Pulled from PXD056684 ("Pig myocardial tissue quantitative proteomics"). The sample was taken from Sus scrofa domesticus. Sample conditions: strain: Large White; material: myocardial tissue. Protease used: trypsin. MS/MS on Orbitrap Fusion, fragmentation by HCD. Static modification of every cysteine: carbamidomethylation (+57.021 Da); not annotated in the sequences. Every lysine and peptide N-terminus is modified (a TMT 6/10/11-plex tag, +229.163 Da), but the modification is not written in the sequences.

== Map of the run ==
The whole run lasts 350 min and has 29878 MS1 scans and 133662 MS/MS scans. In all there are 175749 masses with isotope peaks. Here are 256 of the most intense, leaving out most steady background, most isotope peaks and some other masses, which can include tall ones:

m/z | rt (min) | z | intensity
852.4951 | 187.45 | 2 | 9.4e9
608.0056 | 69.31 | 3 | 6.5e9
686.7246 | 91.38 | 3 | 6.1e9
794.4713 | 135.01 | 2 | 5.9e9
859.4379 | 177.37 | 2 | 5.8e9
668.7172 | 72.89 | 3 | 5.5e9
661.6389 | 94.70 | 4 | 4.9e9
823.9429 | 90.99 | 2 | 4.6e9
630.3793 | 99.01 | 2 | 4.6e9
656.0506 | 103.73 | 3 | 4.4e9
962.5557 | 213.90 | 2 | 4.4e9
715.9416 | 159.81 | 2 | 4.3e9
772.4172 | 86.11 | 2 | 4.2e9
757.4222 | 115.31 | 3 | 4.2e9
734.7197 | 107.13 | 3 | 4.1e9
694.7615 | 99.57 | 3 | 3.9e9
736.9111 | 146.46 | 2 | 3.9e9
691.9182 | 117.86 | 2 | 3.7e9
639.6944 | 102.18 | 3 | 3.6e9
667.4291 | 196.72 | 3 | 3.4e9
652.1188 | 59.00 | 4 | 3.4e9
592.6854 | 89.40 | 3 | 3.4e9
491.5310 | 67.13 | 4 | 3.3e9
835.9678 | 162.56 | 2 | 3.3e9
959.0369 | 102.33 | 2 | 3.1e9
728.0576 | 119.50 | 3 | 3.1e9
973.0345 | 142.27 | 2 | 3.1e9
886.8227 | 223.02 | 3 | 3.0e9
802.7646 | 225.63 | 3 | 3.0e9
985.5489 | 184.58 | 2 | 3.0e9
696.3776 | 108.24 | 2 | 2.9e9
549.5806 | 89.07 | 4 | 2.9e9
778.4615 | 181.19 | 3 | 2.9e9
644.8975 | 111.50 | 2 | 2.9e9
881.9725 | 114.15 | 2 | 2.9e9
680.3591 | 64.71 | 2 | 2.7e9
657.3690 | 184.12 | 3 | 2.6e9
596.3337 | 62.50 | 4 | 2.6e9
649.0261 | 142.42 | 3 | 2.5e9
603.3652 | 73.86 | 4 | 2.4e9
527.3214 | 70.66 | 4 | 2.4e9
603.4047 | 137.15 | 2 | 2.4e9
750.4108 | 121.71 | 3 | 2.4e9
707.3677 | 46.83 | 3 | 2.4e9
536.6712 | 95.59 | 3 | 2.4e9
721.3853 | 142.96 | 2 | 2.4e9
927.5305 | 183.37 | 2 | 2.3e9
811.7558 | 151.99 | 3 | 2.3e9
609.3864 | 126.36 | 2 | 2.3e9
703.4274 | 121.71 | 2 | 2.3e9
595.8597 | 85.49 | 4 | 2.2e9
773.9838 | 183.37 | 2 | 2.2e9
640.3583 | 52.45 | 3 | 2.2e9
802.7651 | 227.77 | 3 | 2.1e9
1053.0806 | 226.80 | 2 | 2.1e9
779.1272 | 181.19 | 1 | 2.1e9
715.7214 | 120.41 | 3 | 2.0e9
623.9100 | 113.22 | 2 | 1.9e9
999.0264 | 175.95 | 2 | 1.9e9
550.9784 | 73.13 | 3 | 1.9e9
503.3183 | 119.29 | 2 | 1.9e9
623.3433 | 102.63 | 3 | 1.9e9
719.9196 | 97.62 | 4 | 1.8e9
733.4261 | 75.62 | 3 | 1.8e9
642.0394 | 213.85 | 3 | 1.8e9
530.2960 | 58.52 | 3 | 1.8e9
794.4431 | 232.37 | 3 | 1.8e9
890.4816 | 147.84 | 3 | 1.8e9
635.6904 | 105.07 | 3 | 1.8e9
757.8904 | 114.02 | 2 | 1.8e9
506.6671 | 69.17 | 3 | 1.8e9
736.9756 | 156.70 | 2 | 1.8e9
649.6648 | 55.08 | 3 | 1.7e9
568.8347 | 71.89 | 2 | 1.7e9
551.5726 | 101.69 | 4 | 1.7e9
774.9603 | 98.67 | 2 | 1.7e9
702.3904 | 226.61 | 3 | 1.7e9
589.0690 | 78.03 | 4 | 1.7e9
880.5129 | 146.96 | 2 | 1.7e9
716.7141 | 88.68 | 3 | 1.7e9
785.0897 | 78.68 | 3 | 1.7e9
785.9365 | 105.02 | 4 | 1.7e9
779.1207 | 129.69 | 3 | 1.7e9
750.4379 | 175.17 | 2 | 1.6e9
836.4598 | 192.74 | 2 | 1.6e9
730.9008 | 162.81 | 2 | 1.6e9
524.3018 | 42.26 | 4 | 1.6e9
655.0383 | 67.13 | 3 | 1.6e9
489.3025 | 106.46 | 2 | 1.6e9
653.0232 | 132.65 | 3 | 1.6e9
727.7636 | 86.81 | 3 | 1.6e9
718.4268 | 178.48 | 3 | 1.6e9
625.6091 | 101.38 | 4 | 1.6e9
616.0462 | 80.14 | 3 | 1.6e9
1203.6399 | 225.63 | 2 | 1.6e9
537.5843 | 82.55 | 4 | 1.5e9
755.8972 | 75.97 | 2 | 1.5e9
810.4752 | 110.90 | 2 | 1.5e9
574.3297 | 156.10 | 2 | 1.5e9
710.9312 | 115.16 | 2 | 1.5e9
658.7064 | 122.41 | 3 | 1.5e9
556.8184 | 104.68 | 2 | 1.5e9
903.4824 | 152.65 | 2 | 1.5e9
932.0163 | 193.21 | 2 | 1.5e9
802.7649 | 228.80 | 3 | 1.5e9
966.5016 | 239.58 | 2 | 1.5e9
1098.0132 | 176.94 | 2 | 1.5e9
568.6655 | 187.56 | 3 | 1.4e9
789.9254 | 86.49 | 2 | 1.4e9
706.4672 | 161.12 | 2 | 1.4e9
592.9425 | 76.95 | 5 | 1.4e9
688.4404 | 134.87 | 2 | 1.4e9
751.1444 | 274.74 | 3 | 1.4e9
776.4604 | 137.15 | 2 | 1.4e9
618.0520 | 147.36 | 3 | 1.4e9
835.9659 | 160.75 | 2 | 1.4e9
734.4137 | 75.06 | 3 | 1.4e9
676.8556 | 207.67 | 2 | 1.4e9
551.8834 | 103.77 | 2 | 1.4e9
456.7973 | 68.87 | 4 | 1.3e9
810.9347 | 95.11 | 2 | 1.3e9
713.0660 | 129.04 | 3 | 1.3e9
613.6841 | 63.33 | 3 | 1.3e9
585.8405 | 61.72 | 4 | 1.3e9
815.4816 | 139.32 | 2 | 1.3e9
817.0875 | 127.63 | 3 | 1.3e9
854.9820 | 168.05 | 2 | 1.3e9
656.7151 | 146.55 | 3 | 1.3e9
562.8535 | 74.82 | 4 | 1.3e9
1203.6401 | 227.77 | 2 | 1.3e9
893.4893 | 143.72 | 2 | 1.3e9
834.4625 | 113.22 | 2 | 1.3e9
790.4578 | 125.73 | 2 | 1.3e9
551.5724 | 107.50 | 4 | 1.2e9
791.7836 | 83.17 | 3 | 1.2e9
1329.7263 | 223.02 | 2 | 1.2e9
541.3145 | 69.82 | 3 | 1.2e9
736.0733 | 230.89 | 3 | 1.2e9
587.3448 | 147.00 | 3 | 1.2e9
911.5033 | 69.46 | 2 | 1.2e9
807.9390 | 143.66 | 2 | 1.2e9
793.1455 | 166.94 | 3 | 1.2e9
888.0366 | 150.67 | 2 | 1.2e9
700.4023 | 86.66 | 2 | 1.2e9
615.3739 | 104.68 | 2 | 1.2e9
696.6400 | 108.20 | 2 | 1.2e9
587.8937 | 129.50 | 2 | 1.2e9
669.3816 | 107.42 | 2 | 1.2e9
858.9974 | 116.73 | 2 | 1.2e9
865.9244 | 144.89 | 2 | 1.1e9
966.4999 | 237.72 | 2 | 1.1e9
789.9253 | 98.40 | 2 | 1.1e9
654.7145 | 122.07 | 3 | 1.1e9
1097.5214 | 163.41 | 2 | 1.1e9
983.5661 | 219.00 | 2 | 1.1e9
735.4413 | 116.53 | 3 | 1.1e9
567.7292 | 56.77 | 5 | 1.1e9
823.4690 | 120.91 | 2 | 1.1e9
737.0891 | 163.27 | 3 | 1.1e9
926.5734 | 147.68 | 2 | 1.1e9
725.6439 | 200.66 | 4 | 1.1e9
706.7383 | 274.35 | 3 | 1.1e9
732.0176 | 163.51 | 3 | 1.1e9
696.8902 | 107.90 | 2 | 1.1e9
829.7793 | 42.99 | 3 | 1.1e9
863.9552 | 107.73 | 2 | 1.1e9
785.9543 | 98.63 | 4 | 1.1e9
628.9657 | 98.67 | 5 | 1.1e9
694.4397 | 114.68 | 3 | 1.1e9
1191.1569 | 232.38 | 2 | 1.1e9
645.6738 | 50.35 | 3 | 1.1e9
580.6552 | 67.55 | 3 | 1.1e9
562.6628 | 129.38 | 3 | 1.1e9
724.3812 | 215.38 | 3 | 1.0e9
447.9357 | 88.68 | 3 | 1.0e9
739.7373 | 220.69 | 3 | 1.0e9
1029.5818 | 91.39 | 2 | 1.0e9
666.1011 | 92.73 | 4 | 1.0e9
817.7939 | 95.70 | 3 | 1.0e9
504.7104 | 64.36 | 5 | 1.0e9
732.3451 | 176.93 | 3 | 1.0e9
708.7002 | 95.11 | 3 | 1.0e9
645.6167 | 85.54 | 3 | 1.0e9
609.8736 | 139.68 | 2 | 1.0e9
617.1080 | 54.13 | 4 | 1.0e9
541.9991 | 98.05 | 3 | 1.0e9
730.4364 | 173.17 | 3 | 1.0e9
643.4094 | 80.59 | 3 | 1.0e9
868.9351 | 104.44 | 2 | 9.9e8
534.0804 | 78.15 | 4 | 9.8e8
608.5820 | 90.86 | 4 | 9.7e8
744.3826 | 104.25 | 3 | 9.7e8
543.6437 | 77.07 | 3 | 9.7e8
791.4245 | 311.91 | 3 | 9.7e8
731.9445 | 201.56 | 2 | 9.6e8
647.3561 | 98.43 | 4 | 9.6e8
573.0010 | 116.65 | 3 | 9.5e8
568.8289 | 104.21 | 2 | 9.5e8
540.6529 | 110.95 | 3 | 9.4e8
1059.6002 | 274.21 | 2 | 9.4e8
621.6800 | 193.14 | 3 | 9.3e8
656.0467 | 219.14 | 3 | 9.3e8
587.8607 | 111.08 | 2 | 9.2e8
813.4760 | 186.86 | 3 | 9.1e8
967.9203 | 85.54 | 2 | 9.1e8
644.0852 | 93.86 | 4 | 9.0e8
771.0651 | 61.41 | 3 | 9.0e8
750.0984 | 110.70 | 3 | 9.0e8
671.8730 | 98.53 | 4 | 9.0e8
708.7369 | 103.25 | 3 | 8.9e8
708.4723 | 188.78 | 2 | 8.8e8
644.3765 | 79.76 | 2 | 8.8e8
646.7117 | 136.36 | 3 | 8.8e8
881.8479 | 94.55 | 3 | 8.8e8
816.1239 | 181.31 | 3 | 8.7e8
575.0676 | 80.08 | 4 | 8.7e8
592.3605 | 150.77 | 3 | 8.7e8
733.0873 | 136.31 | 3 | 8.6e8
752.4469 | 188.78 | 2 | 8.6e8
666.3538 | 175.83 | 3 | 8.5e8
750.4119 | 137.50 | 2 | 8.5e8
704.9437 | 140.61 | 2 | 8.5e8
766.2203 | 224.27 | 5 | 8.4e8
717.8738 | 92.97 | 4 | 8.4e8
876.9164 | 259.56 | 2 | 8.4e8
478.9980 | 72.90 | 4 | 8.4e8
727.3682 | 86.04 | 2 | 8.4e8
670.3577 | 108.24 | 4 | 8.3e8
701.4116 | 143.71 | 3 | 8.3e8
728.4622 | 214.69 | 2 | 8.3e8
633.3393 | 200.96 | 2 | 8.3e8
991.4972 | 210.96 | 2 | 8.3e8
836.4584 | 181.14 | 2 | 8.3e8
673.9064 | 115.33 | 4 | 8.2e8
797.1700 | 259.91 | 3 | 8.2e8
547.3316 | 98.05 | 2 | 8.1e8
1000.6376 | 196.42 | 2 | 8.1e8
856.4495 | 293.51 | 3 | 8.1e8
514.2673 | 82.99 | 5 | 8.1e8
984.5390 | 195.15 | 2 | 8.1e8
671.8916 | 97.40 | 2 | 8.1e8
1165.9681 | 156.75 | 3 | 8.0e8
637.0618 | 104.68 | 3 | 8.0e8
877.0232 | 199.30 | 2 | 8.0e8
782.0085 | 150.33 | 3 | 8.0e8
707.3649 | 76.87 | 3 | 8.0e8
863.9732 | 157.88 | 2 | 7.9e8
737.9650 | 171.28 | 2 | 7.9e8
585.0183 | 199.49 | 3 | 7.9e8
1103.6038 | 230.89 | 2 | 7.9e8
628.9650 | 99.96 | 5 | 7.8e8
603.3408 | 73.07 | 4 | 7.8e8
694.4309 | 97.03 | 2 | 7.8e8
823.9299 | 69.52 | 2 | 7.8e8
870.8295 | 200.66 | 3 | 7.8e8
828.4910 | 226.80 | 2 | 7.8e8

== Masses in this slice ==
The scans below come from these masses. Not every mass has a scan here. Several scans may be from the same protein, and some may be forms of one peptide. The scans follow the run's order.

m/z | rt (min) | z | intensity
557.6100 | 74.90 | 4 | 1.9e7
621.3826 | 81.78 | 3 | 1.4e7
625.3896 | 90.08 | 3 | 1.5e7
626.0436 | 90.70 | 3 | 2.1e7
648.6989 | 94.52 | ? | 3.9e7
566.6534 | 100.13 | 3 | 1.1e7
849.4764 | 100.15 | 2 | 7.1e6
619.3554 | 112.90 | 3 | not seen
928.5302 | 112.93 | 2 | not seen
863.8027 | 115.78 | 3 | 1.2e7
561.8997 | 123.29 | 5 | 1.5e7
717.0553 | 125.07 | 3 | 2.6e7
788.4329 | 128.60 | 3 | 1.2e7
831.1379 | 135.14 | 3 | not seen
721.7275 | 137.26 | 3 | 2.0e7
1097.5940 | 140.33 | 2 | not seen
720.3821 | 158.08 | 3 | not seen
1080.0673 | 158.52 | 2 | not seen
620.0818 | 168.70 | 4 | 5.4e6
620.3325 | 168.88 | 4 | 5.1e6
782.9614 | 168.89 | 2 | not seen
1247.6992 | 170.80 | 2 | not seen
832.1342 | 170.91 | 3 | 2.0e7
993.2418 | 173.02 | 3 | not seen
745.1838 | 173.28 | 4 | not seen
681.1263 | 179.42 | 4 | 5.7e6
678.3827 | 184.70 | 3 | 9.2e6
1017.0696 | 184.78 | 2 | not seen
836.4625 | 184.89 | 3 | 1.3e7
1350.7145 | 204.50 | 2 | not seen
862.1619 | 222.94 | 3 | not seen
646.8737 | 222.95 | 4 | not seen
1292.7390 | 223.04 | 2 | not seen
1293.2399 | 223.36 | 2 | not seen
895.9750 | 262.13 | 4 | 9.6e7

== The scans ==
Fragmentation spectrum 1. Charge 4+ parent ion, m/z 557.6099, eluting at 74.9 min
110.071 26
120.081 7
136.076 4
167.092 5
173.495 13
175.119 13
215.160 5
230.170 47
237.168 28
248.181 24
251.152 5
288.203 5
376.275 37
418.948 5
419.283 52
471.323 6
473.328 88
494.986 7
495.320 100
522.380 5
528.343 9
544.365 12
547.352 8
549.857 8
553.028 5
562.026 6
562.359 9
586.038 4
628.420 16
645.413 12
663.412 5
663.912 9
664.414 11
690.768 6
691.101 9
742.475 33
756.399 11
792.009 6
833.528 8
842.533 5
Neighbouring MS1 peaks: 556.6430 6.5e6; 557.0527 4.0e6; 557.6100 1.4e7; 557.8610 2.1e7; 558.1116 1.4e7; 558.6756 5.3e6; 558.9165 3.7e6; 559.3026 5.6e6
Identified fragments: y_1 +K 376.28, y_2 +P 473.33, y_2++ 237.17, y_3 +A 544.37, y_4 +T 645.41, b_3++ +VKK 522.38, b_5++ +PD 628.42, b_5+++ 419.28, b_7++ +ID 742.48, b_7+++ 495.32, b_8++ +V 792.01, b_8+++ 528.34, b_9++ +T 842.53, b_9+++ 562.03, b_9-H2O++ 833.53, whole tag 230.17, b_9+++ isotope 562.36
Best match: VKKPDIDVTAPK
Confidence: 0.99
Next best: none in contention

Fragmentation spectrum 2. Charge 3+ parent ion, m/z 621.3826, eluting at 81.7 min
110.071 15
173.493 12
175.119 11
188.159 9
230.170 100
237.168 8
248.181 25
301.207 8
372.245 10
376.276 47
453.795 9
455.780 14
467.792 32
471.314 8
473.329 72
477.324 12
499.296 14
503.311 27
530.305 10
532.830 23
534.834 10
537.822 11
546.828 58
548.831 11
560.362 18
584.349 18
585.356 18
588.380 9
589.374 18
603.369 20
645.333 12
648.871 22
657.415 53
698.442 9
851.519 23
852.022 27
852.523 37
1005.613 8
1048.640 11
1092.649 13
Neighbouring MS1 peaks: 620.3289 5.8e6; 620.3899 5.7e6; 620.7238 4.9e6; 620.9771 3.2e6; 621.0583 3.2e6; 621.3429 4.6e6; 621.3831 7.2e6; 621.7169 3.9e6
Identified fragments: y_1 +K 376.28, y_2 +P 473.33, y_2++ 237.17, y_3 +S 560.36, y_4 +P 657.42, b_4++ 467.79, b_5 +A 1005.61, b_5++ 503.31, b_6 +S 1092.65, b_6++ 546.83, b_7++ +L 603.37, y_7-H2O++ 455.78, b_6-H2O++ 537.82, whole tag 230.17
Best match: FKAEASLPSPK
Confidence: 0.99
Next best: none in contention

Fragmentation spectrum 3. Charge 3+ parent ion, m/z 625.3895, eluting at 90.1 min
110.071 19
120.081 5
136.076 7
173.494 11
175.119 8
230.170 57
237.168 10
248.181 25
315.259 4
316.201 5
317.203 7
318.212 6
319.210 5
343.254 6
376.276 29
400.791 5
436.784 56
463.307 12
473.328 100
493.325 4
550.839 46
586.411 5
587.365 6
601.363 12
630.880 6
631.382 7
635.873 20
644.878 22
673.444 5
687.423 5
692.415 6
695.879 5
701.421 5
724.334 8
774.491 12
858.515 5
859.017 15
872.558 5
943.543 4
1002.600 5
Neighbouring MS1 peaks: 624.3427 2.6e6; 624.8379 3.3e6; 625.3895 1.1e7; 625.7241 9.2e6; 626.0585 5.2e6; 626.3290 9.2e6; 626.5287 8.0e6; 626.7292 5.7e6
Identified fragments: y_1 +K 376.28, y_2 +P 473.33, y_2++ 237.17, y_3 +I 586.41, y_4 +S 673.44, y_5 +T 774.49, y_7 +LD 1002.60, b_1 +I 343.25, b_4 +KGD 872.56, b_4++ 436.78, b_5++ +L 493.33, b_6++ +D 550.84, b_7++ +T 601.36, b_8++ +S 644.88, b_9++ +I 701.42, b_8-H2O++ 635.87, b_9-H2O++ 692.42, a_1 315.26, whole tag 230.17
Best match: IKGDLDTSIPK
Confidence: 0.99
Next best: none in contention

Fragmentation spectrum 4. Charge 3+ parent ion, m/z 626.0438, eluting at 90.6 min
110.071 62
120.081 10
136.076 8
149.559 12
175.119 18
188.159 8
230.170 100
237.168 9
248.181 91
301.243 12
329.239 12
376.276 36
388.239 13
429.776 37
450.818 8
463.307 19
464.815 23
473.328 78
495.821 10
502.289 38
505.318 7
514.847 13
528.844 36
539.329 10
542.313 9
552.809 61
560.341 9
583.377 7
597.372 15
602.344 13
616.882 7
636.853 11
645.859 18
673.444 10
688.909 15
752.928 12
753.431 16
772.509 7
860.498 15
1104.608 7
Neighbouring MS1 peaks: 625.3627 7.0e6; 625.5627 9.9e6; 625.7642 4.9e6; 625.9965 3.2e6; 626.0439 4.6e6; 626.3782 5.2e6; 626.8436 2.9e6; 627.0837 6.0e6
Identified fragments: y_1 +K 376.28, y_2 +P 473.33, y_2++ 237.17, y_4 +SL 673.44, y_5 +V 772.51, b_1 +V 329.24, b_4++ +KGD 429.78, b_6 +MD 1104.61, b_6++ 552.81, b_7++ +V 602.34, b_8++ +S 645.86, b_8-H2O++ 636.85, a_1 301.24, whole tag 230.17
Best match: VKGDMDVSLPK
Confidence: 0.99
Next best: none in contention

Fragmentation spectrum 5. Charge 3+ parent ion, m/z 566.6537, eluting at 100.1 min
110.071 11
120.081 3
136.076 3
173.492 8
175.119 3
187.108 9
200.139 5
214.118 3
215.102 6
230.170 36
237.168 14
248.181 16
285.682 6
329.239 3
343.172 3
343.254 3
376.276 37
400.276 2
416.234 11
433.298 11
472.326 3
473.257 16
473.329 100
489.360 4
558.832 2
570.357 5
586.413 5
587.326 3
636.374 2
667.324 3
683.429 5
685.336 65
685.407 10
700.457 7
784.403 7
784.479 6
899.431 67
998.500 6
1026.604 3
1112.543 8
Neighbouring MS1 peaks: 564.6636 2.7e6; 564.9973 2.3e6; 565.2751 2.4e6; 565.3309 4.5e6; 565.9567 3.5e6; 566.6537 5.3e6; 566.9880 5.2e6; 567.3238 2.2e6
Identified fragments: y_1 +K 376.28, y_2 +P 473.33, y_2++ 237.17, y_3 +L 586.41, y_4 +N 700.46, b_2 +GE 416.23, b_3 +G 473.26, b_5 +PD 685.34, b_6 +V 784.40, b_7 +D 899.43, b_8 +V 998.50, b_9 +N 1112.54, y_4-NH3 683.43, b_5-H2O 667.32, int DV-CO 187.11, int VN 214.12, int DV 215.10, whole tag 230.17
Best match: GEGPDVDVNLPK
Confidence: 0.99
Next best: none in contention

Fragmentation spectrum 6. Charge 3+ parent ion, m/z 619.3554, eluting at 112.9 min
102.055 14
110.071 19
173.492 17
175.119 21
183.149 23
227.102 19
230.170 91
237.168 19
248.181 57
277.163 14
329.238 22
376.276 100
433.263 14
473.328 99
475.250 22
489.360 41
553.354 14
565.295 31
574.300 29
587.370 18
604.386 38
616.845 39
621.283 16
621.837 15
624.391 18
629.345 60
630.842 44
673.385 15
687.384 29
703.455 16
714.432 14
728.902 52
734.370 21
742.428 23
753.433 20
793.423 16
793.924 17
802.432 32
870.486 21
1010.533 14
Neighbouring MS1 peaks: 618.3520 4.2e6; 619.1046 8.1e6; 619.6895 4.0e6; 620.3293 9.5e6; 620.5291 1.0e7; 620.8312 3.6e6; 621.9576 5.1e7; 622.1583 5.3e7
Identified fragments: y_1 +K 376.28, y_2 +L 489.36, y_3 +D 604.39, y_4 +V 703.46, b_1 +V 329.24, b_4 +EGN 629.35, b_5 +L 742.43, b_6 +Q 870.49, a_5 714.43, E immonium 102.06, whole tag 230.17
Best match: VEGNLQGPEVDLK
Confidence: 0.99
Next best: none in contention

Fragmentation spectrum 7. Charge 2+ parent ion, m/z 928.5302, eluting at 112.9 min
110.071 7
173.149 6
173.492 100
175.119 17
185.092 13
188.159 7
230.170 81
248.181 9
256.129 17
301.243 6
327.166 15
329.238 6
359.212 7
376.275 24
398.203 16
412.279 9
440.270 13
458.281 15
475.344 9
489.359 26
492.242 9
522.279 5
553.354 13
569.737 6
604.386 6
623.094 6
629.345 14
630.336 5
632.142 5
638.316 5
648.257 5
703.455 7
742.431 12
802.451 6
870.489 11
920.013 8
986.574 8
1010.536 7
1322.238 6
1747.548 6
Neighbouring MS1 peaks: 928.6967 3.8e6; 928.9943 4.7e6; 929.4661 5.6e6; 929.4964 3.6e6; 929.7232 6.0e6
Same neutral mass as scan 6, at another charge and at about the same time. The peaks in common include that scan's b_1, b_4, b_5, b_6, y_1, y_2, y_3 and y_4.
Identified fragments: y_1 +K 376.28, y_2 +L 489.36, y_3 +D 604.39, y_4 +V 703.46, y_7 +GPE 986.57, b_1 +V 329.24, b_2 +E 458.28, b_4 +GN 629.35, b_5 +L 742.43, b_6 +Q 870.49, b_2-H2O 440.27, a_1 301.24, precursor-NH3++ 920.01, whole tag 230.17
Best match: VEGNLQGPEVDLK
Confidence: 0.99
Next best: none in contention

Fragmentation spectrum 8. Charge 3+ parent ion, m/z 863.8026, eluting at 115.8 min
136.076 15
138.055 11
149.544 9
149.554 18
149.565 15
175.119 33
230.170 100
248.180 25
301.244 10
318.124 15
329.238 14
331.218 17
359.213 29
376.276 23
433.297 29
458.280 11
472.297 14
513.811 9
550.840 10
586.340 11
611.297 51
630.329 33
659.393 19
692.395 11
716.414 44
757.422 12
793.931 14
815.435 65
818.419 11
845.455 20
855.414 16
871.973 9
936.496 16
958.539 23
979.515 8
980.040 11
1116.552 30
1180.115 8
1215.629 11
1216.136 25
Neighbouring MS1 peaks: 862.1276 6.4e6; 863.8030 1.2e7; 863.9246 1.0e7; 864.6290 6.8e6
Identified fragments: y_1 +K 376.28, y_2 +G 433.30, y_4 +PE 659.39, y_5 +G 716.41, y_6 +E 845.46, y_7 +I 958.54, b_1 +V 329.24, b_2 +E 458.28, b_4 +GD 630.33, b_6++ +LK 550.84, b_9++ +GPE 692.40, b_11++ +MD 815.44, b_12++ +I 871.97, b_13++ +E 936.50, a_1 301.24, whole tag 230.17
Best match: VEGDLKGPEMDIEGPEGK selected as M+2
Confidence: 0.99
Next best: none in contention

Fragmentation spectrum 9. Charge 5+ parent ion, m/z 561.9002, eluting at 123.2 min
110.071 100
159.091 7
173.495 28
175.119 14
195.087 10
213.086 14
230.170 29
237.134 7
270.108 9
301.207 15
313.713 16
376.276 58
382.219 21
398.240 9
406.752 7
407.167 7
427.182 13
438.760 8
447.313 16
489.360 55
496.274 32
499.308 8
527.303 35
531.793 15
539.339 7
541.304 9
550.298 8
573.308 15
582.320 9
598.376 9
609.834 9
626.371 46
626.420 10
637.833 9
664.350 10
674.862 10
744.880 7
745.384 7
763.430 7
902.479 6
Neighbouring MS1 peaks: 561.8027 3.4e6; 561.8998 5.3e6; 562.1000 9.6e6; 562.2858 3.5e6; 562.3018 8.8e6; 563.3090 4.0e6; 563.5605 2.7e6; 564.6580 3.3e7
Identified fragments: y_1 +K 376.28, y_2 +L 489.36, y_3 +H 626.42, y_3++ 313.71, y_4++ +W 406.75, y_7++ +GPD 541.30, y_8++ +H 609.83, b_1 +A 301.21, b_3 +PE 527.30, b_4 +V 626.37, b_5 +H 763.43, b_5++ 382.22, b_6++ +L 438.76, b_7++ +D 496.27, b_8++ +A 531.79, b_10++ +PD 637.83, b_12++ +VD 744.88, y_4-NH3++ 398.24, a_3 499.31, a_4 598.38, int HG 195.09, int PD 213.09, int VH 237.13, int GPD 270.11, int HGPD 407.17, int PDVD 427.18, H immonium 110.07, W immonium 159.09, whole tag 230.17, b_12++ isotope 745.38
Best match: APEVHLDAPDVDVHGPDWHLK
Confidence: 0.99
Next best: none in contention

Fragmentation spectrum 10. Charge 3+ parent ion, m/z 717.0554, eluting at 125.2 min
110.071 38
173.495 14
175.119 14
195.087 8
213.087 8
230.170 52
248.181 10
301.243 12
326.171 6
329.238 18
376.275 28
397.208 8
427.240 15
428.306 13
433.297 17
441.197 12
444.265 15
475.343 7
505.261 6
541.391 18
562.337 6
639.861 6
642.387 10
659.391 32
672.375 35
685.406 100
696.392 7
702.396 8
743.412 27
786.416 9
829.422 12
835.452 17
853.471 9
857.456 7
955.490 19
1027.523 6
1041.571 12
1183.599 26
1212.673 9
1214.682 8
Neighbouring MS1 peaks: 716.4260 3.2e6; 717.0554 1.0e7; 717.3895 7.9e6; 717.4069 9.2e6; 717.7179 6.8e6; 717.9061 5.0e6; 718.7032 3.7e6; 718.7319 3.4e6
Identified fragments: y_1 +K 376.28, y_2 +G 433.30, y_3 +E 562.34, y_4 +P 659.39, y_6 +HG 853.47, y_6++ 427.24, b_1 +V 329.24, b_2 +D 444.27, b_4 +ID 672.38, b_5 +A 743.41, b_7 +PD 955.49, b_9 +ID 1183.60, a_1 301.24, int HG 195.09, int PD 213.09, int PDI 326.17, int IDAP 397.21, int PDID 441.20, H immonium 110.07, whole tag 230.17
Best match: VDIDAPDIDIHGPEGK
Confidence: 0.99
Next best: none in contention

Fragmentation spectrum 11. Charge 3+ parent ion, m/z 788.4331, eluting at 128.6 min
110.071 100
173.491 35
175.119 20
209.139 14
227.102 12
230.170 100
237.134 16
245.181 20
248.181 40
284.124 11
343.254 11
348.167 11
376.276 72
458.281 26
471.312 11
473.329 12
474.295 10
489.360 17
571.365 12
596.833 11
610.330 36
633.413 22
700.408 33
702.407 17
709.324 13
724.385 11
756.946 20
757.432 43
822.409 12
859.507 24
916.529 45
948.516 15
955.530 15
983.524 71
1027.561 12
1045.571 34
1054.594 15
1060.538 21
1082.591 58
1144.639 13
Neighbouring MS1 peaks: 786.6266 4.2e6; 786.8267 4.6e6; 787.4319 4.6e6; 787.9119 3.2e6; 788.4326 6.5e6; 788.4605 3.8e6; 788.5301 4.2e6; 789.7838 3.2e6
Identified fragments: y_1 +K 376.28, y_2 +I 489.36, y_2++ 245.18, y_4 +GS 633.41, y_6 +PE 859.51, y_7 +G 916.53, y_8 +E 1045.57, y_9 +V 1144.64, b_1 +L 343.25, b_2 +D 458.28, b_3 +I 571.37, b_4 +E 700.41, b_5 +G 757.43, b_7 +PE 983.52, b_8 +V 1082.59, b_9++ +H 610.33, b_11++ +VE 724.39, y_8-H2O 1027.56, a_7 955.53, a_8 1054.59, int VH-CO 209.14, int PE 227.10, int VH 237.13, int EGP 284.12, H immonium 110.07, whole tag 230.17
Best match: LDIEGPEVHVEGPEGSIK
Confidence: 0.99
Next best: none in contention

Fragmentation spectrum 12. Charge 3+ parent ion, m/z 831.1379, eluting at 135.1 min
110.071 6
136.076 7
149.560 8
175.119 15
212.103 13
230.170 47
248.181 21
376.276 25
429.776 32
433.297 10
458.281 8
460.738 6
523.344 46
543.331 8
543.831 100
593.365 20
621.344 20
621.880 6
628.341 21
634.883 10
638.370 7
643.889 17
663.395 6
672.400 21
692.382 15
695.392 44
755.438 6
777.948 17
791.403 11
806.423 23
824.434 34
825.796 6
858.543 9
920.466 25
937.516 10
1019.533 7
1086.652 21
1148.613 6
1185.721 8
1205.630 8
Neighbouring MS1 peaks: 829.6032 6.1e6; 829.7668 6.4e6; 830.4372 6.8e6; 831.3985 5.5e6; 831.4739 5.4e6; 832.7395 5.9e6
Identified fragments: y_1 +K 376.28, y_2 +F 523.34, y_3 +D 638.37, y_4 +G 695.39, y_5 +E 824.43, y_6 +L 937.52, y_8 +PN 1148.61, y_9 +G 1205.63, b_4 858.54, b_4++ 429.78, b_6 +LD 1086.65, b_6++ 543.83, b_7 +V 1185.72, b_7++ 593.37, b_8++ +T 643.89, b_9++ +G 672.40, b_11++ +PN 777.95, y_3-NH3 621.34, y_5-H2O 806.42, b_8-H2O++ 634.88, b_9-H2O++ 663.40, int PN 212.10, whole tag 230.17
Best match: VKGDLDVTGPNLEGDFK
Confidence: 0.99
Next best: none in contention

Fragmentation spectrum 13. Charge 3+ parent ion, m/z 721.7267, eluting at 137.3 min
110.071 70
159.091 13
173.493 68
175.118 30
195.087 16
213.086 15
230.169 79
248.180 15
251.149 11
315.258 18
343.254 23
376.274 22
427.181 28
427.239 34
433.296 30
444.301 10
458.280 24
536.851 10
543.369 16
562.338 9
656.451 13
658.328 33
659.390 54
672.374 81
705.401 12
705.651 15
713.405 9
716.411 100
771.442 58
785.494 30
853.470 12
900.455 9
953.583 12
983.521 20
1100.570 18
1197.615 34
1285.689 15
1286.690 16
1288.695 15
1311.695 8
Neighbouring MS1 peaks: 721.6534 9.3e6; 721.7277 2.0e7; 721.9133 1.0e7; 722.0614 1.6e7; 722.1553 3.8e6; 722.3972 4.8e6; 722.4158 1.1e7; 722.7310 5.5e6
Identified fragments: y_1 +K 376.27, y_2 +G 433.30, y_3 +E 562.34, y_4 +P 659.39, y_5 +G 716.41, y_6 +H 853.47, y_6++ 427.24, b_1 +I 343.25, b_2 +D 458.28, b_4 +VD 672.37, b_5 +V 771.44, b_7 +PD 983.52, b_9 +VD 1197.62, a_1 315.26, int HG 195.09, int PD 213.09, int IH 251.15, int DVPD 427.18, H immonium 110.07, whole tag 230.17
Best match: IDVDVPDVDIHGPEGK
Confidence: 0.99
Next best: none in contention

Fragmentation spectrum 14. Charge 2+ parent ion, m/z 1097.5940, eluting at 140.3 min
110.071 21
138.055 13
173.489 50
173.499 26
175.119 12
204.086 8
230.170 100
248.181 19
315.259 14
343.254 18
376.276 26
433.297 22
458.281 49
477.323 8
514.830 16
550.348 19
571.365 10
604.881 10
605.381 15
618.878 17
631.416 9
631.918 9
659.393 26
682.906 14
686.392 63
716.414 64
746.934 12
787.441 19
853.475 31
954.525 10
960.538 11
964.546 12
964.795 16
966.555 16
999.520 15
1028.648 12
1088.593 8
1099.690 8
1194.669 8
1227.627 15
Identified fragments: y_1 +K 376.28, y_2 +G 433.30, y_4 +PE 659.39, y_5 +G 716.41, y_6 +H 853.48, y_7 +I 966.56, y_9 +ID 1194.67, b_1 +L 343.25, b_2 +D 458.28, b_3 +I 571.37, b_4 +D 686.39, b_5 +T 787.44, b_7 +PD 999.52, b_9 +ID 1227.63, a_1 315.26, H immonium 110.07, whole tag 230.17
Best match: LDIDTPDIDIHGPEGK selected as M+1
Confidence: 0.99
Next best: none in contention

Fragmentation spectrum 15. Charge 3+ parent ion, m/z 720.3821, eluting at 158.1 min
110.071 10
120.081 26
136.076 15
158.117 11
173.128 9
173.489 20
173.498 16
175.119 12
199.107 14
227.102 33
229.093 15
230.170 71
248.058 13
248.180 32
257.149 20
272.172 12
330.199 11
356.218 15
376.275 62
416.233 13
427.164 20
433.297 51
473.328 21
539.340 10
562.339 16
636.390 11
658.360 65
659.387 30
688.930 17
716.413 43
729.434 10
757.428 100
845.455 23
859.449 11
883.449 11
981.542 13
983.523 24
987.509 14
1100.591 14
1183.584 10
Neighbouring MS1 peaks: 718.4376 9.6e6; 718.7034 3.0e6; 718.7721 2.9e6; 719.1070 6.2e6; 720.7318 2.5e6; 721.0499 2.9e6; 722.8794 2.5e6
Identified fragments: y_1 +K 376.28, y_2 +G 433.30, y_3 +E 562.34, y_4 +P 659.39, y_4++ 330.20, y_5 +G 716.41, y_6 +E 845.46, b_2 +AD 416.23, b_4 +IE 658.36, b_5 +V 757.43, b_7 +PE 983.52, b_9-H2O 1183.58, a_5 729.43, int PE-CO 199.11, int PE 227.10, whole tag 230.17
Best match: ADIEVPEMSIEGPEGK
Confidence: 0.99
Next best: none in contention

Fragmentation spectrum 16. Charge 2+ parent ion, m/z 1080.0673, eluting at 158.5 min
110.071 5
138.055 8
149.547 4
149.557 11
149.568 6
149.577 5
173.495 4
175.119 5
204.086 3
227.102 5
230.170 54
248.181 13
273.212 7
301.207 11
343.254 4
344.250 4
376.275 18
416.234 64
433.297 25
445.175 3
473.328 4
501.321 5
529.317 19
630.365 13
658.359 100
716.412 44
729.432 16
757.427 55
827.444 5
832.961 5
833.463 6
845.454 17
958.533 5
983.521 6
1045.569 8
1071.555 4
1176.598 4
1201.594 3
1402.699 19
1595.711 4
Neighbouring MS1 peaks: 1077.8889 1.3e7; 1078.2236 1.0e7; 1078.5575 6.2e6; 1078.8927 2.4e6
The same neutral mass as scan 15, at another charge and at about the same time. The peaks in common include scan 15's b_2, b_4, b_5, b_7, y_1, y_2, y_5 and y_6.
Identified fragments: y_1 +K 376.28, y_2 +G 433.30, y_5 +GPE 716.41, y_6 +E 845.45, y_7 +I 958.53, y_8 +S 1045.57, y_11 +PEM 1402.70, b_1 +A 301.21, b_2 +D 416.23, b_3 +I 529.32, b_4 +E 658.36, b_5 +V 757.43, b_7 +PE 983.52, b_9 +MS 1201.59, y_6-H2O 827.44, a_1 273.21, a_3 501.32, a_4 630.37, a_5 729.43, precursor-NH3++ 1071.56, int PE 227.10, int PEMS 445.18, whole tag 230.17
Best match: ADIEVPEMSIEGPEGK
Confidence: 0.99
Next best: none in contention

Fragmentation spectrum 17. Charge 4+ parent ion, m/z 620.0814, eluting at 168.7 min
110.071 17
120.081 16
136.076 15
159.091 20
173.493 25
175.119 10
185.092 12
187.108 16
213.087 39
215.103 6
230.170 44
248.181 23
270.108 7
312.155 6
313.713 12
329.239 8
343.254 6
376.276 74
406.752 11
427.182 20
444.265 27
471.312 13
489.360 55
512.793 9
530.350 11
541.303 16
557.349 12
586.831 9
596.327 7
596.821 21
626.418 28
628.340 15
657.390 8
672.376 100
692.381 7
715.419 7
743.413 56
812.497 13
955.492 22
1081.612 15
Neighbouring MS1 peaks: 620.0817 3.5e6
Identified fragments: y_1 +K 376.28, y_2 +L 489.36, y_3 +H 626.42, y_3++ 313.71, y_4 +W 812.50, y_4++ 406.75, y_6++ +PD 512.79, y_7++ +G 541.30, b_1 +V 329.24, b_2 +D 444.27, b_3 +I 557.35, b_4 +D 672.38, b_5 +A 743.41, b_7 +PD 955.49, y_8-H2O++ 596.33, y_8-NH3++ 596.82, a_5 715.42, int PD-CO 185.09, int DV-CO 187.11, int PD 213.09, int DV 215.10, int GPD 270.11, int PDV 312.16, int PDVD 427.18, H immonium 110.07, W immonium 159.09, whole tag 230.17
Best match: VDIDAPDVDVQGPDWHLK
Confidence: 0.99
Next best: none in contention

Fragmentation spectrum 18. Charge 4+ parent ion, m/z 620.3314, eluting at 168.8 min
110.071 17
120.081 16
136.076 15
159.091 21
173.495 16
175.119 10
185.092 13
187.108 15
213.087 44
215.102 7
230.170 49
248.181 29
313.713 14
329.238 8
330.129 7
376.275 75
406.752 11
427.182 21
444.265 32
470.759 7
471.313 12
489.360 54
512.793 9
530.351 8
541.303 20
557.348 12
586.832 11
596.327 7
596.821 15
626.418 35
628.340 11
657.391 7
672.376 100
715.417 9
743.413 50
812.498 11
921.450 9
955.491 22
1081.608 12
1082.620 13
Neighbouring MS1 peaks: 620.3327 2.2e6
Identified fragments: y_1 +K 376.28, y_2 +L 489.36, y_3 +H 626.42, y_3++ 313.71, y_4 +W 812.50, y_4++ 406.75, y_6++ +PD 512.79, y_7 +G 1081.61, y_7++ 541.30, b_1 +V 329.24, b_2 +D 444.27, b_3 +I 557.35, b_4 +D 672.38, b_5 +A 743.41, b_7 +PD 955.49, y_8-H2O++ 596.33, y_8-NH3++ 596.82, a_5 715.42, int PD-CO 185.09, int DV-CO 187.11, int PD 213.09, int DV 215.10, int DVD 330.13, int PDVD 427.18, H immonium 110.07, W immonium 159.09, whole tag 230.17, y_7 isotope 1082.62
Best match: VDIDAPDVDVQGPDWHLK selected as M+1
Confidence: 0.99
Next best: none in contention

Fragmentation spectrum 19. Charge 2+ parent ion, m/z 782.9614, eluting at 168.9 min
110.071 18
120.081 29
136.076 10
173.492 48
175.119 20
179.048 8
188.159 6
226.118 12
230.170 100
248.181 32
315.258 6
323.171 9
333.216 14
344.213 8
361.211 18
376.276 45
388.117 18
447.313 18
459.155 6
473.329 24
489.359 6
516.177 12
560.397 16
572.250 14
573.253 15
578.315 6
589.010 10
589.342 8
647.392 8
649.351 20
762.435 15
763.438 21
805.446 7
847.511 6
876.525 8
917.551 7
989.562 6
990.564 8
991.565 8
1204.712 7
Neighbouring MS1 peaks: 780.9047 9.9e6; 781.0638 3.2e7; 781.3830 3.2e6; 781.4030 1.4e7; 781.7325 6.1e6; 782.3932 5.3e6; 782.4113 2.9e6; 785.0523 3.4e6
Identified fragments: y_1 +K 376.28, y_2 +P 473.33, y_4 +SS 647.39, y_6 +SI 847.51, y_9 +PFL 1204.71, b_1 +M 361.21, b_5 805.45, a_1 333.22, F immonium 120.08, whole tag 230.17
Best match: MPFLSISSPK
Confidence: 0.99
Next best: none in contention

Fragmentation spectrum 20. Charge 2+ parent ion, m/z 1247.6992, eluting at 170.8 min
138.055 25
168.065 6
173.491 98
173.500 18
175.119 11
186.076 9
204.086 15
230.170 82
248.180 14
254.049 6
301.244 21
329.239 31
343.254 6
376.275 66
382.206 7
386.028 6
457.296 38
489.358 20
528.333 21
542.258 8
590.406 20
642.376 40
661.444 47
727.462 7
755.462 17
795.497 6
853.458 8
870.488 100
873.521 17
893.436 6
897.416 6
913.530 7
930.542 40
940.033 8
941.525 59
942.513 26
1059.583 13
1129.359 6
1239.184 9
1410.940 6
Identified fragments: y_1 +K 376.28, y_2 +I 489.36, y_3 +T 590.41, y_4 +A 661.44, y_6 +PD 873.52, y_7 +G 930.54, y_8 +E 1059.58, b_1 +V 329.24, b_2 +Q 457.30, b_3 +A 528.33, b_4 +N 642.38, b_5 +L 755.46, b_6 +D 870.49, b_7 +A 941.53, b_6-NH3 853.46, a_1 301.24, a_5 727.46, a_7 913.53, precursor-NH3++ 1239.18, int PGIN 382.21, whole tag 230.17
Best match: VQANLDAPGINLEGPDATIK
Confidence: 0.99
Next best: none in contention

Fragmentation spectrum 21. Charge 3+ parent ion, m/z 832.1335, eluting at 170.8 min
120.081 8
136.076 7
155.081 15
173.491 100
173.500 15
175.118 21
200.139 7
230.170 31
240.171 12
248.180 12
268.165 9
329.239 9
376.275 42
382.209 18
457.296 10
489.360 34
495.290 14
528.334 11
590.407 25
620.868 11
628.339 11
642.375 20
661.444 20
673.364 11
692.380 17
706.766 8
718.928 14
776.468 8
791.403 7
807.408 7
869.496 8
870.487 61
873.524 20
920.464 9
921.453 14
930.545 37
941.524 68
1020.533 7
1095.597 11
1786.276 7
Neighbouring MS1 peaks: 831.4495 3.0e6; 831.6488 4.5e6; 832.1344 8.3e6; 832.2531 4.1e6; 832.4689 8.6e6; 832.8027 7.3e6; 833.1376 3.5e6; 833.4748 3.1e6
The same neutral mass as scan 20, in a different charge state and at about the same time. The peaks in common include that scan's b_6, b_7, y_1, y_2, y_3, y_4, y_6 and y_7.
Identified fragments: y_1 +K 376.28, y_2 +I 489.36, y_3 +T 590.41, y_4 +A 661.44, y_5 +D 776.47, y_6 +P 873.52, y_7 +G 930.55, b_1 +V 329.24, b_2 +Q 457.30, b_3 +A 528.33, b_4 +N 642.38, b_6 +LD 870.49, b_7 +A 941.52, b_9 +PG 1095.60, int PG 155.08, int PGI 268.17, int PGIN 382.21, int PGINL 495.29, whole tag 230.17
Best match: VQANLDAPGINLEGPDATIK
Confidence: 0.99
Next best: none in contention

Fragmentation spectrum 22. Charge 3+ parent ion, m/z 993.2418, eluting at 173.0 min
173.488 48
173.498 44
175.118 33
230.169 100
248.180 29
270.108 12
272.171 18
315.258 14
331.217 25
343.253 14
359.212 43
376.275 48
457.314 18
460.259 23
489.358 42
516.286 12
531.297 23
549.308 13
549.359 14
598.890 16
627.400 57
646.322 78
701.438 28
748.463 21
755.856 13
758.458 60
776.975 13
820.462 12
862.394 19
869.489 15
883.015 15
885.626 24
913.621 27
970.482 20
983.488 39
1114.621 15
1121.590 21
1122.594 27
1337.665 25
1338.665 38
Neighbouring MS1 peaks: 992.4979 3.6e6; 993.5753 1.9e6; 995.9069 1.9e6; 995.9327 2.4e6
Identified fragments: y_1 +K 376.28, y_2 +L 489.36, y_4 +PD 701.44, y_5 +G 758.46, y_8 +DLQ 1114.62, b_1 +I 343.25, b_5 913.62, b_5++ 457.31, b_7++ +PS 549.36, b_8++ +V 598.89, b_9++ +G 627.40, b_11++ +LE 748.46, b_12++ +G 776.98, b_14++ +PD 883.02, y_6-NH3 869.49, y_8-NH3++ 549.31, a_1 315.26, a_5 885.63, int GPD 270.11, whole tag 230.17
Best match: IKGGVPSVGLEGPDVDLQGPDLK
Confidence: 0.99
Next best: none in contention
Another precursor seems to contribute: ETADTDTAEQVIASFR (2+), giving y_1 175.12, b_2 460.26, b_3 531.30, b_4 646.32, y_7 820.46, b_6 862.39, y_10 1121.59, y_12 1337.67

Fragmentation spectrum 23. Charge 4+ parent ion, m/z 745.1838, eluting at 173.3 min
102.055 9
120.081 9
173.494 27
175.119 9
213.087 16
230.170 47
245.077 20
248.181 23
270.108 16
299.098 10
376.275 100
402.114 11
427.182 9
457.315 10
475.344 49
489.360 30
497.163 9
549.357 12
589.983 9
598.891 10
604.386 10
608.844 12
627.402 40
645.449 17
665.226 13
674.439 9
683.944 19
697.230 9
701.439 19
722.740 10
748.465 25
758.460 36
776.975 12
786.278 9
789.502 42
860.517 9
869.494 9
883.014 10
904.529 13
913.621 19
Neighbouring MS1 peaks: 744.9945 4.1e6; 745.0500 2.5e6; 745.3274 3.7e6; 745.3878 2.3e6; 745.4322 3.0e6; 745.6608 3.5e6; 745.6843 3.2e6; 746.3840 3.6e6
The same neutral mass as scan 22, in a different charge state and at about the same time. Recurring here: that scan's b_9++, b_11++, b_12++, b_14++, y_1, y_2, y_4 and y_5.
Identified fragments: y_1 +K 376.28, y_2 +L 489.36, y_3 +D 604.39, y_4 +P 701.44, y_5 +G 758.46, b_5 913.62, b_5++ 457.32, b_7++ +PS 549.36, b_8++ +V 598.89, b_9++ +G 627.40, b_10++ +L 683.94, b_11++ +E 748.47, b_12++ +G 776.98, b_14++ +PD 883.01, y_6-NH3 869.49, int PD 213.09, int GPD 270.11, int PDVD 427.18, E immonium 102.06, whole tag 230.17
Best match: IKGGVPSVGLEGPDVDLQGPDLK
Confidence: 0.99
Next best: none in contention

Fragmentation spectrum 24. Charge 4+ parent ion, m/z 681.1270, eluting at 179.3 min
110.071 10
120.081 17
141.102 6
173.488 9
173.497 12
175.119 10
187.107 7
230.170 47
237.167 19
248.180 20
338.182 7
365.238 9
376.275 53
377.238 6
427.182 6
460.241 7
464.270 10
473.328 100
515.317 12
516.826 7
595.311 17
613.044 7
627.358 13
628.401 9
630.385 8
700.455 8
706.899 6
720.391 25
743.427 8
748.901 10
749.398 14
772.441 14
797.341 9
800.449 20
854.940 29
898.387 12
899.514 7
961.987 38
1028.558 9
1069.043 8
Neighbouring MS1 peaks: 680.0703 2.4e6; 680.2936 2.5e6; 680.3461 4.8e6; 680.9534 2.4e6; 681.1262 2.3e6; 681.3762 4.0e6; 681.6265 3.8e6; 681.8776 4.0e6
Relative to scan 5, this peptide measures about 1023.54 Da heavier. The peaks in common include that scan's y_1, y_2, y_2++ and y_4.
Identified fragments: y_1 +K 376.28, y_2 +P 473.33, y_2++ 237.17, y_4 +NL 700.46, b_1 +F 377.24, b_2 +S 464.27, b_3 +M 595.31, b_7++ 627.36, b_9++ +GE 720.39, b_10++ +G 748.90, b_12++ +PD 854.94, b_14++ +VD 961.99, int PDVD 427.18, F immonium 120.08, whole tag 230.17, b_10++ isotope 749.40
Best match: FSMPGFKGEGPDVDVNLPK
Confidence: 0.99
Next best: none in contention

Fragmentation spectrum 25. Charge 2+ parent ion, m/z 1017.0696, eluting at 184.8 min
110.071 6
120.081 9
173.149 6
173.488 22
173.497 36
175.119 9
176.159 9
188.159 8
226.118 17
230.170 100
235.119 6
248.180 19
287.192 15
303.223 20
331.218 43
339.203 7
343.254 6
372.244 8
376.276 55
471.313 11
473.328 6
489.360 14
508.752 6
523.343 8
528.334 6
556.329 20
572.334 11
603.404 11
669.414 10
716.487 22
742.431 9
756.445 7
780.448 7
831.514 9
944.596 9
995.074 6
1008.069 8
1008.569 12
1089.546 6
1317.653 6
Identified fragments: y_1 +K 376.28, y_2 +L 489.36, y_3 +N 603.40, y_4 +L 716.49, y_5 +D 831.51, y_6 +I 944.60, b_1 +T 331.22, b_3 +PQ 556.33, b_4 +I 669.41, b_5 +S 756.45, b_8 +MSD 1089.55, b_10 +ID 1317.65, a_1 303.22, a_3 528.33, precursor-H2O++ 1008.07, int PQ 226.12, int PQI 339.20, whole tag 230.17, precursor-H2O++ isotope 1008.57
Best match: TPQISMSDIDLNLK
Confidence: 0.99
Next best: none in contention

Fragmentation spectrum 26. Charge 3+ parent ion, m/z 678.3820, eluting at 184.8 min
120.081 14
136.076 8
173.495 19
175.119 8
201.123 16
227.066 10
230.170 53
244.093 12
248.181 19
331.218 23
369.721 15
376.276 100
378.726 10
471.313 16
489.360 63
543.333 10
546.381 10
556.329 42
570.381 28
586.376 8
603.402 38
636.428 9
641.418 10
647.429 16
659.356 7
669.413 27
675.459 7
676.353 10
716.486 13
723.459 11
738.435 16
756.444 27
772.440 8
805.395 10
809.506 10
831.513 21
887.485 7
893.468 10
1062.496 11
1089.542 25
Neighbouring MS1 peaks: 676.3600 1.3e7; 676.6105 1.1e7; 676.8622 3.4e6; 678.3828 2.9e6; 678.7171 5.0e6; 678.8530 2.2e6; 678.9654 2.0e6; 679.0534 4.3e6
The same neutral mass as scan 25, in a different charge state and at about the same time. Shared peaks include scan 25's b_4, b_5, b_8, y_1, y_2, y_3, y_4 and y_5.
Identified fragments: y_1 +K 376.28, y_2 +L 489.36, y_3 +N 603.40, y_4 +L 716.49, y_5 +D 831.51, b_1 +T 331.22, b_3 +PQ 556.33, b_4 +I 669.41, b_5 +S 756.44, b_6 +M 887.49, b_8 +SD 1089.54, y_3-NH3 586.38, b_5-H2O 738.44, a_4 641.42, int IS 201.12, whole tag 230.17
Best match: TPQISMSDIDLNLK
Confidence: 0.99
Next best: none in contention

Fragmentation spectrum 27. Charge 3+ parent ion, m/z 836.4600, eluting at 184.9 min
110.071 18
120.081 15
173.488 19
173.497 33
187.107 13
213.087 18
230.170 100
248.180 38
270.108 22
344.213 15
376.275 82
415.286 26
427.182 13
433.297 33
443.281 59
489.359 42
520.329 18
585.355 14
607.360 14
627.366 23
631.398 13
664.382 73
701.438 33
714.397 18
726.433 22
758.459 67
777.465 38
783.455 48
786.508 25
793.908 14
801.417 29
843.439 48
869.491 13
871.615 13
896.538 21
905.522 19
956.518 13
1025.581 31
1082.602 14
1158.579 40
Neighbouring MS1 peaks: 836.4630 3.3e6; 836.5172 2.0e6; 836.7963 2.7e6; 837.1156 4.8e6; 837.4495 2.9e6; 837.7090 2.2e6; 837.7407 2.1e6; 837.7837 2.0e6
Against scan 22, the neutral mass is about 470.35 Da lighter. The peaks in common include that scan's y_1, y_2, y_4 and y_5. Moved by the same mass: that scan's b_5 to 443.28 (b_3 here).
Identified fragments: y_1 +K 376.28, y_2 +L 489.36, y_4 +PD 701.44, y_5 +G 758.46, b_2 +GG 344.21, b_3 +V 443.28, b_5 +PS 627.37, b_6 +V 726.43, b_7 +G 783.46, b_8 +L 896.54, b_9 +E 1025.58, b_10 +G 1082.60, y_6-NH3 869.49, a_3 415.29, int SV 187.11, int PD 213.09, int GPD 270.11, int PDVD 427.18, whole tag 230.17
Best match: GGVPSVGLEGPDVDLQGPDLK
Confidence: 0.99
Next best: none in contention

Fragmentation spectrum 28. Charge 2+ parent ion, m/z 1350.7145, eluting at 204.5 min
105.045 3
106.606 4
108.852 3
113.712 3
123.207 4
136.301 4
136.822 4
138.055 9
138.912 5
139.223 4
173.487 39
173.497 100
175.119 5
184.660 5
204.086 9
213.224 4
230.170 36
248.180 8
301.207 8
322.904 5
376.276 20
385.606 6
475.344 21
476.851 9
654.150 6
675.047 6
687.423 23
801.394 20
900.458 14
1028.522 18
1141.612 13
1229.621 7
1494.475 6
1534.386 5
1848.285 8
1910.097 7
Identified fragments: y_1 +K 376.28, y_2 +V 475.34, y_4 +PD 687.42, b_1 +A 301.21, b_7 801.39, b_8 +V 900.46, b_9 +Q 1028.52, b_10 +L 1141.61, whole tag 230.17
Best match: AEGGGAEVQLPSLEGGLSMPDVK selected as M+1
Confidence: 0.90
Next best: none in contention

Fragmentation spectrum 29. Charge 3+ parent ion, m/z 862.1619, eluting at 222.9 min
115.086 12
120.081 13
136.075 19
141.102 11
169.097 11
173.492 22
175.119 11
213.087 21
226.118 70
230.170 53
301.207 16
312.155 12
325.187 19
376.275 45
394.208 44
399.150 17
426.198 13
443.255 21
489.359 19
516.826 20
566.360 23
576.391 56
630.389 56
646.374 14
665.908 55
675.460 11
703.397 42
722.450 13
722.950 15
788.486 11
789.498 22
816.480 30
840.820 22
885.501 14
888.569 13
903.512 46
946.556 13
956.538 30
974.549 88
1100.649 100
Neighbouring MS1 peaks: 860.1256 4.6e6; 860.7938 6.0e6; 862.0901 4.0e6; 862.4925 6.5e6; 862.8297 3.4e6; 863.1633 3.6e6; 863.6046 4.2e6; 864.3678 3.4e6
Identified fragments: y_1 +K 376.28, y_2 +L 489.36, y_3 +S 576.39, y_4 +V 675.46, y_5 +N 789.50, y_6 +V 888.57, y_8 +PD 1100.65, b_1 +A 301.21, b_4 +PTF 646.37, b_5 +G 703.40, b_6 +I 816.48, b_7 +S 903.51, b_8 +A 974.55, b_7-H2O 885.50, b_8-H2O 956.54, a_6 788.49, a_8 946.56, int AP-CO 141.10, int AP 169.10, int PD 213.09, int PQ 226.12, int VPD 312.16, int PQV 325.19, int PDVN 426.20, F immonium 120.08, whole tag 230.17
Best match: APTFGISAPQVSVPDVNVSLK
Confidence: 0.99
Next best: none in contention

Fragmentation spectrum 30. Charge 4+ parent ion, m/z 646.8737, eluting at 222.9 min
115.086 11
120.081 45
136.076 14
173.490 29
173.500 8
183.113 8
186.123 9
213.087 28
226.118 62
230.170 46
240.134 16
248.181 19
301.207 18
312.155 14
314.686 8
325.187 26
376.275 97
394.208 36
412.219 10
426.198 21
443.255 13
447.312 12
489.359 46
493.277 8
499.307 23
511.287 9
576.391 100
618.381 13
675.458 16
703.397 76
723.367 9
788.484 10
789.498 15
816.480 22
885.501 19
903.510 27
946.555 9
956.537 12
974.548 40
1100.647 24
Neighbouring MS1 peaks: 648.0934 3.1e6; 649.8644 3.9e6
The same neutral mass as scan 29, at another charge and at about the same time. Shared peaks include scan 29's b_7, b_8, y_1, y_2, y_3, y_4, y_5 and y_8.
Identified fragments: y_1 +K 376.28, y_2 +L 489.36, y_3 +S 576.39, y_4 +V 675.46, y_5 +N 789.50, y_8 +PDV 1100.65, b_1 +A 301.21, b_3 +PT 499.31, b_5 +FG 703.40, b_6 +I 816.48, b_7 +S 903.51, b_8 +A 974.55, b_7-H2O 885.50, b_8-H2O 956.54, a_6 788.48, a_8 946.56, int PD 213.09, int PQ 226.12, int VPD 312.16, int PQV 325.19, int PQVS 412.22, int PDVN 426.20, int PQVSV 511.29, F immonium 120.08, whole tag 230.17
Best match: APTFGISAPQVSVPDVNVSLK
Confidence: 0.99
Next best: none in contention

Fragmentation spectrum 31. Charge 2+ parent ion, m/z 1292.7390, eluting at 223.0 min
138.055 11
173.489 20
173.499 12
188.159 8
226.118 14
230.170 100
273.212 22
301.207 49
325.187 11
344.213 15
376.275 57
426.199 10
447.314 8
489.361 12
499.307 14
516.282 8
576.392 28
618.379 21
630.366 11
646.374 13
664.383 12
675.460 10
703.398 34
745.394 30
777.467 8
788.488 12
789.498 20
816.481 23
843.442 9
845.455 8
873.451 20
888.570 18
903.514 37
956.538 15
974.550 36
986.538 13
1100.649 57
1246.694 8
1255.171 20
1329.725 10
Same neutral mass as scan 29, in a different charge state and at about the same time. Shared peaks include scan 29's b_8, y_1, y_2, y_3, y_4, y_5, y_6 and y_8.
Identified fragments: y_1 +K 376.28, y_2 +L 489.36, y_3 +S 576.39, y_4 +V 675.46, y_5 +N 789.50, y_6 +V 888.57, y_8 +PD 1100.65, b_1 +A 301.21, b_3 +PT 499.31, b_4 +F 646.37, b_5 +G 703.40, b_6 +I 816.48, b_7 +S 903.51, b_8 +A 974.55, b_8-H2O 956.54, a_1 273.21, a_4 618.38, a_6 788.49, int PQ 226.12, int PQV 325.19, int PDVN 426.20, int PTFGI 516.28, whole tag 230.17
Best match: APTFGISAPQVSVPDVNVSLK
Confidence: 0.99
Next best: none in contention

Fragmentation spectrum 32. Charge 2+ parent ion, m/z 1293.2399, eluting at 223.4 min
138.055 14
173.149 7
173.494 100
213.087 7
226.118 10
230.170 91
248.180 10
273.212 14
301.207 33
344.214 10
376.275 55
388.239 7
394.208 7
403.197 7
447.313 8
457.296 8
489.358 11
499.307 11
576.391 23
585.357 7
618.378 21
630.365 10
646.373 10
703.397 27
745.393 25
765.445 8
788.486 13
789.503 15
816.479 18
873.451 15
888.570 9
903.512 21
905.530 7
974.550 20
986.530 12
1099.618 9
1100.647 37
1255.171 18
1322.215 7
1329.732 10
Identified fragments: y_1 +K 376.28, y_2 +L 489.36, y_3 +S 576.39, y_5 +NV 789.50, y_6 +V 888.57, y_8 +PD 1100.65, b_1 +A 301.21, b_3 +PT 499.31, b_4 +F 646.37, b_5 +G 703.40, b_6 +I 816.48, b_7 +S 903.51, b_8 +A 974.55, a_1 273.21, a_4 618.38, a_6 788.49, int PD 213.09, int PQ 226.12, int PTFG 403.20, whole tag 230.17
Best match: APTFGISAPQVSVPDVNVSLK selected as M+1
Confidence: 0.99
Next best: none in contention

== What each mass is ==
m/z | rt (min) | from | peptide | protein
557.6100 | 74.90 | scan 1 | VKKPDIDVTAPK | AHNAK
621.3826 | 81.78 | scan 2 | FKAEASLPSPK | AHNAK
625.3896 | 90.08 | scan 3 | IKGDLDTSIPK | AHNAK
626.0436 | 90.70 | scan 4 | VKGDMDVSLPK | AHNAK
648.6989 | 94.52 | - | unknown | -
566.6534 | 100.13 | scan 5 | GEGPDVDVNLPK | AHNAK
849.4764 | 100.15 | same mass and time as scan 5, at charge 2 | GEGPDVDVNLPK | AHNAK
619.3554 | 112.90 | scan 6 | VEGNLQGPEVDLK | AHNAK
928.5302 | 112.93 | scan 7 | VEGNLQGPEVDLK | AHNAK
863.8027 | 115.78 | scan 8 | VEGDLKGPEMDIEGPEGK selected as M+2 | AHNAK
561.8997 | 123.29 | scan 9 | APEVHLDAPDVDVHGPDWHLK | AHNAK
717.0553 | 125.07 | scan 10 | VDIDAPDIDIHGPEGK | AHNAK
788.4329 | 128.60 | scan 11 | LDIEGPEVHVEGPEGSIK | AHNAK
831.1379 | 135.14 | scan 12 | VKGDLDVTGPNLEGDFK | AHNAK
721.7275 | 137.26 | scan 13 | IDVDVPDVDIHGPEGK | AHNAK
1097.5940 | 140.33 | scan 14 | LDIDTPDIDIHGPEGK selected as M+1 | AHNAK
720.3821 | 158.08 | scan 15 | ADIEVPEMSIEGPEGK | AHNAK
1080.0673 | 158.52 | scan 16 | ADIEVPEMSIEGPEGK | AHNAK
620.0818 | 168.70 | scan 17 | VDIDAPDVDVQGPDWHLK | AHNAK
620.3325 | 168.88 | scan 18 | VDIDAPDVDVQGPDWHLK selected as M+1 | AHNAK
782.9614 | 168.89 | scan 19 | MPFLSISSPK | AHNAK
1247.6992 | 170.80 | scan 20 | VQANLDAPGINLEGPDATIK | AHNAK
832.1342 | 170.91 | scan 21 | VQANLDAPGINLEGPDATIK | AHNAK
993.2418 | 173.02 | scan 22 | IKGGVPSVGLEGPDVDLQGPDLK | AHNAK
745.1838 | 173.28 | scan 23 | IKGGVPSVGLEGPDVDLQGPDLK | AHNAK
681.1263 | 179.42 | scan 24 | FSMPGFKGEGPDVDVNLPK | AHNAK
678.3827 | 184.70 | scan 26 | TPQISMSDIDLNLK | AHNAK
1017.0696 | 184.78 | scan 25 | TPQISMSDIDLNLK | AHNAK
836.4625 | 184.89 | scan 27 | GGVPSVGLEGPDVDLQGPDLK | AHNAK
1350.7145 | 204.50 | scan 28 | AEGGGAEVQLPSLEGGLSMPDVK selected as M+1 | AHNAK
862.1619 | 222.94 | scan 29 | APTFGISAPQVSVPDVNVSLK | AHNAK
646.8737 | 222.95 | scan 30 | APTFGISAPQVSVPDVNVSLK | AHNAK
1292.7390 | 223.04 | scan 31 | APTFGISAPQVSVPDVNVSLK | AHNAK
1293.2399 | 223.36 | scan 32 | APTFGISAPQVSVPDVNVSLK selected as M+1 | AHNAK
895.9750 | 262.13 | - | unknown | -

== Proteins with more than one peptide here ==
- Scans 1, 2, 3, 4, 5, 6, 7, 8, 9, 10, 11, 12, 13, 14, 15, 16, 17, 18, 19, 20, 21, 22, 23, 24, 25, 26, 27, 28, 29, 30, 31 and 32: 23 peptides of AHNAK nucleoprotein (AHNAK, A0ABB5UP96). These scans cover residues 2664-2679, 2757-2775, 2859-2876, 3370-3385, 3483-3494, 3515-3524, 3539-3555, 3563-3583, 3620-3637, 4206-4221, 4253-4263, 4392-4404, 4466-4483, 4498-4511, 4515-4525, 4542-4557, 5342-5352, 5404-5444, 5448-5470 and 5488-5510 of its 6127 residues.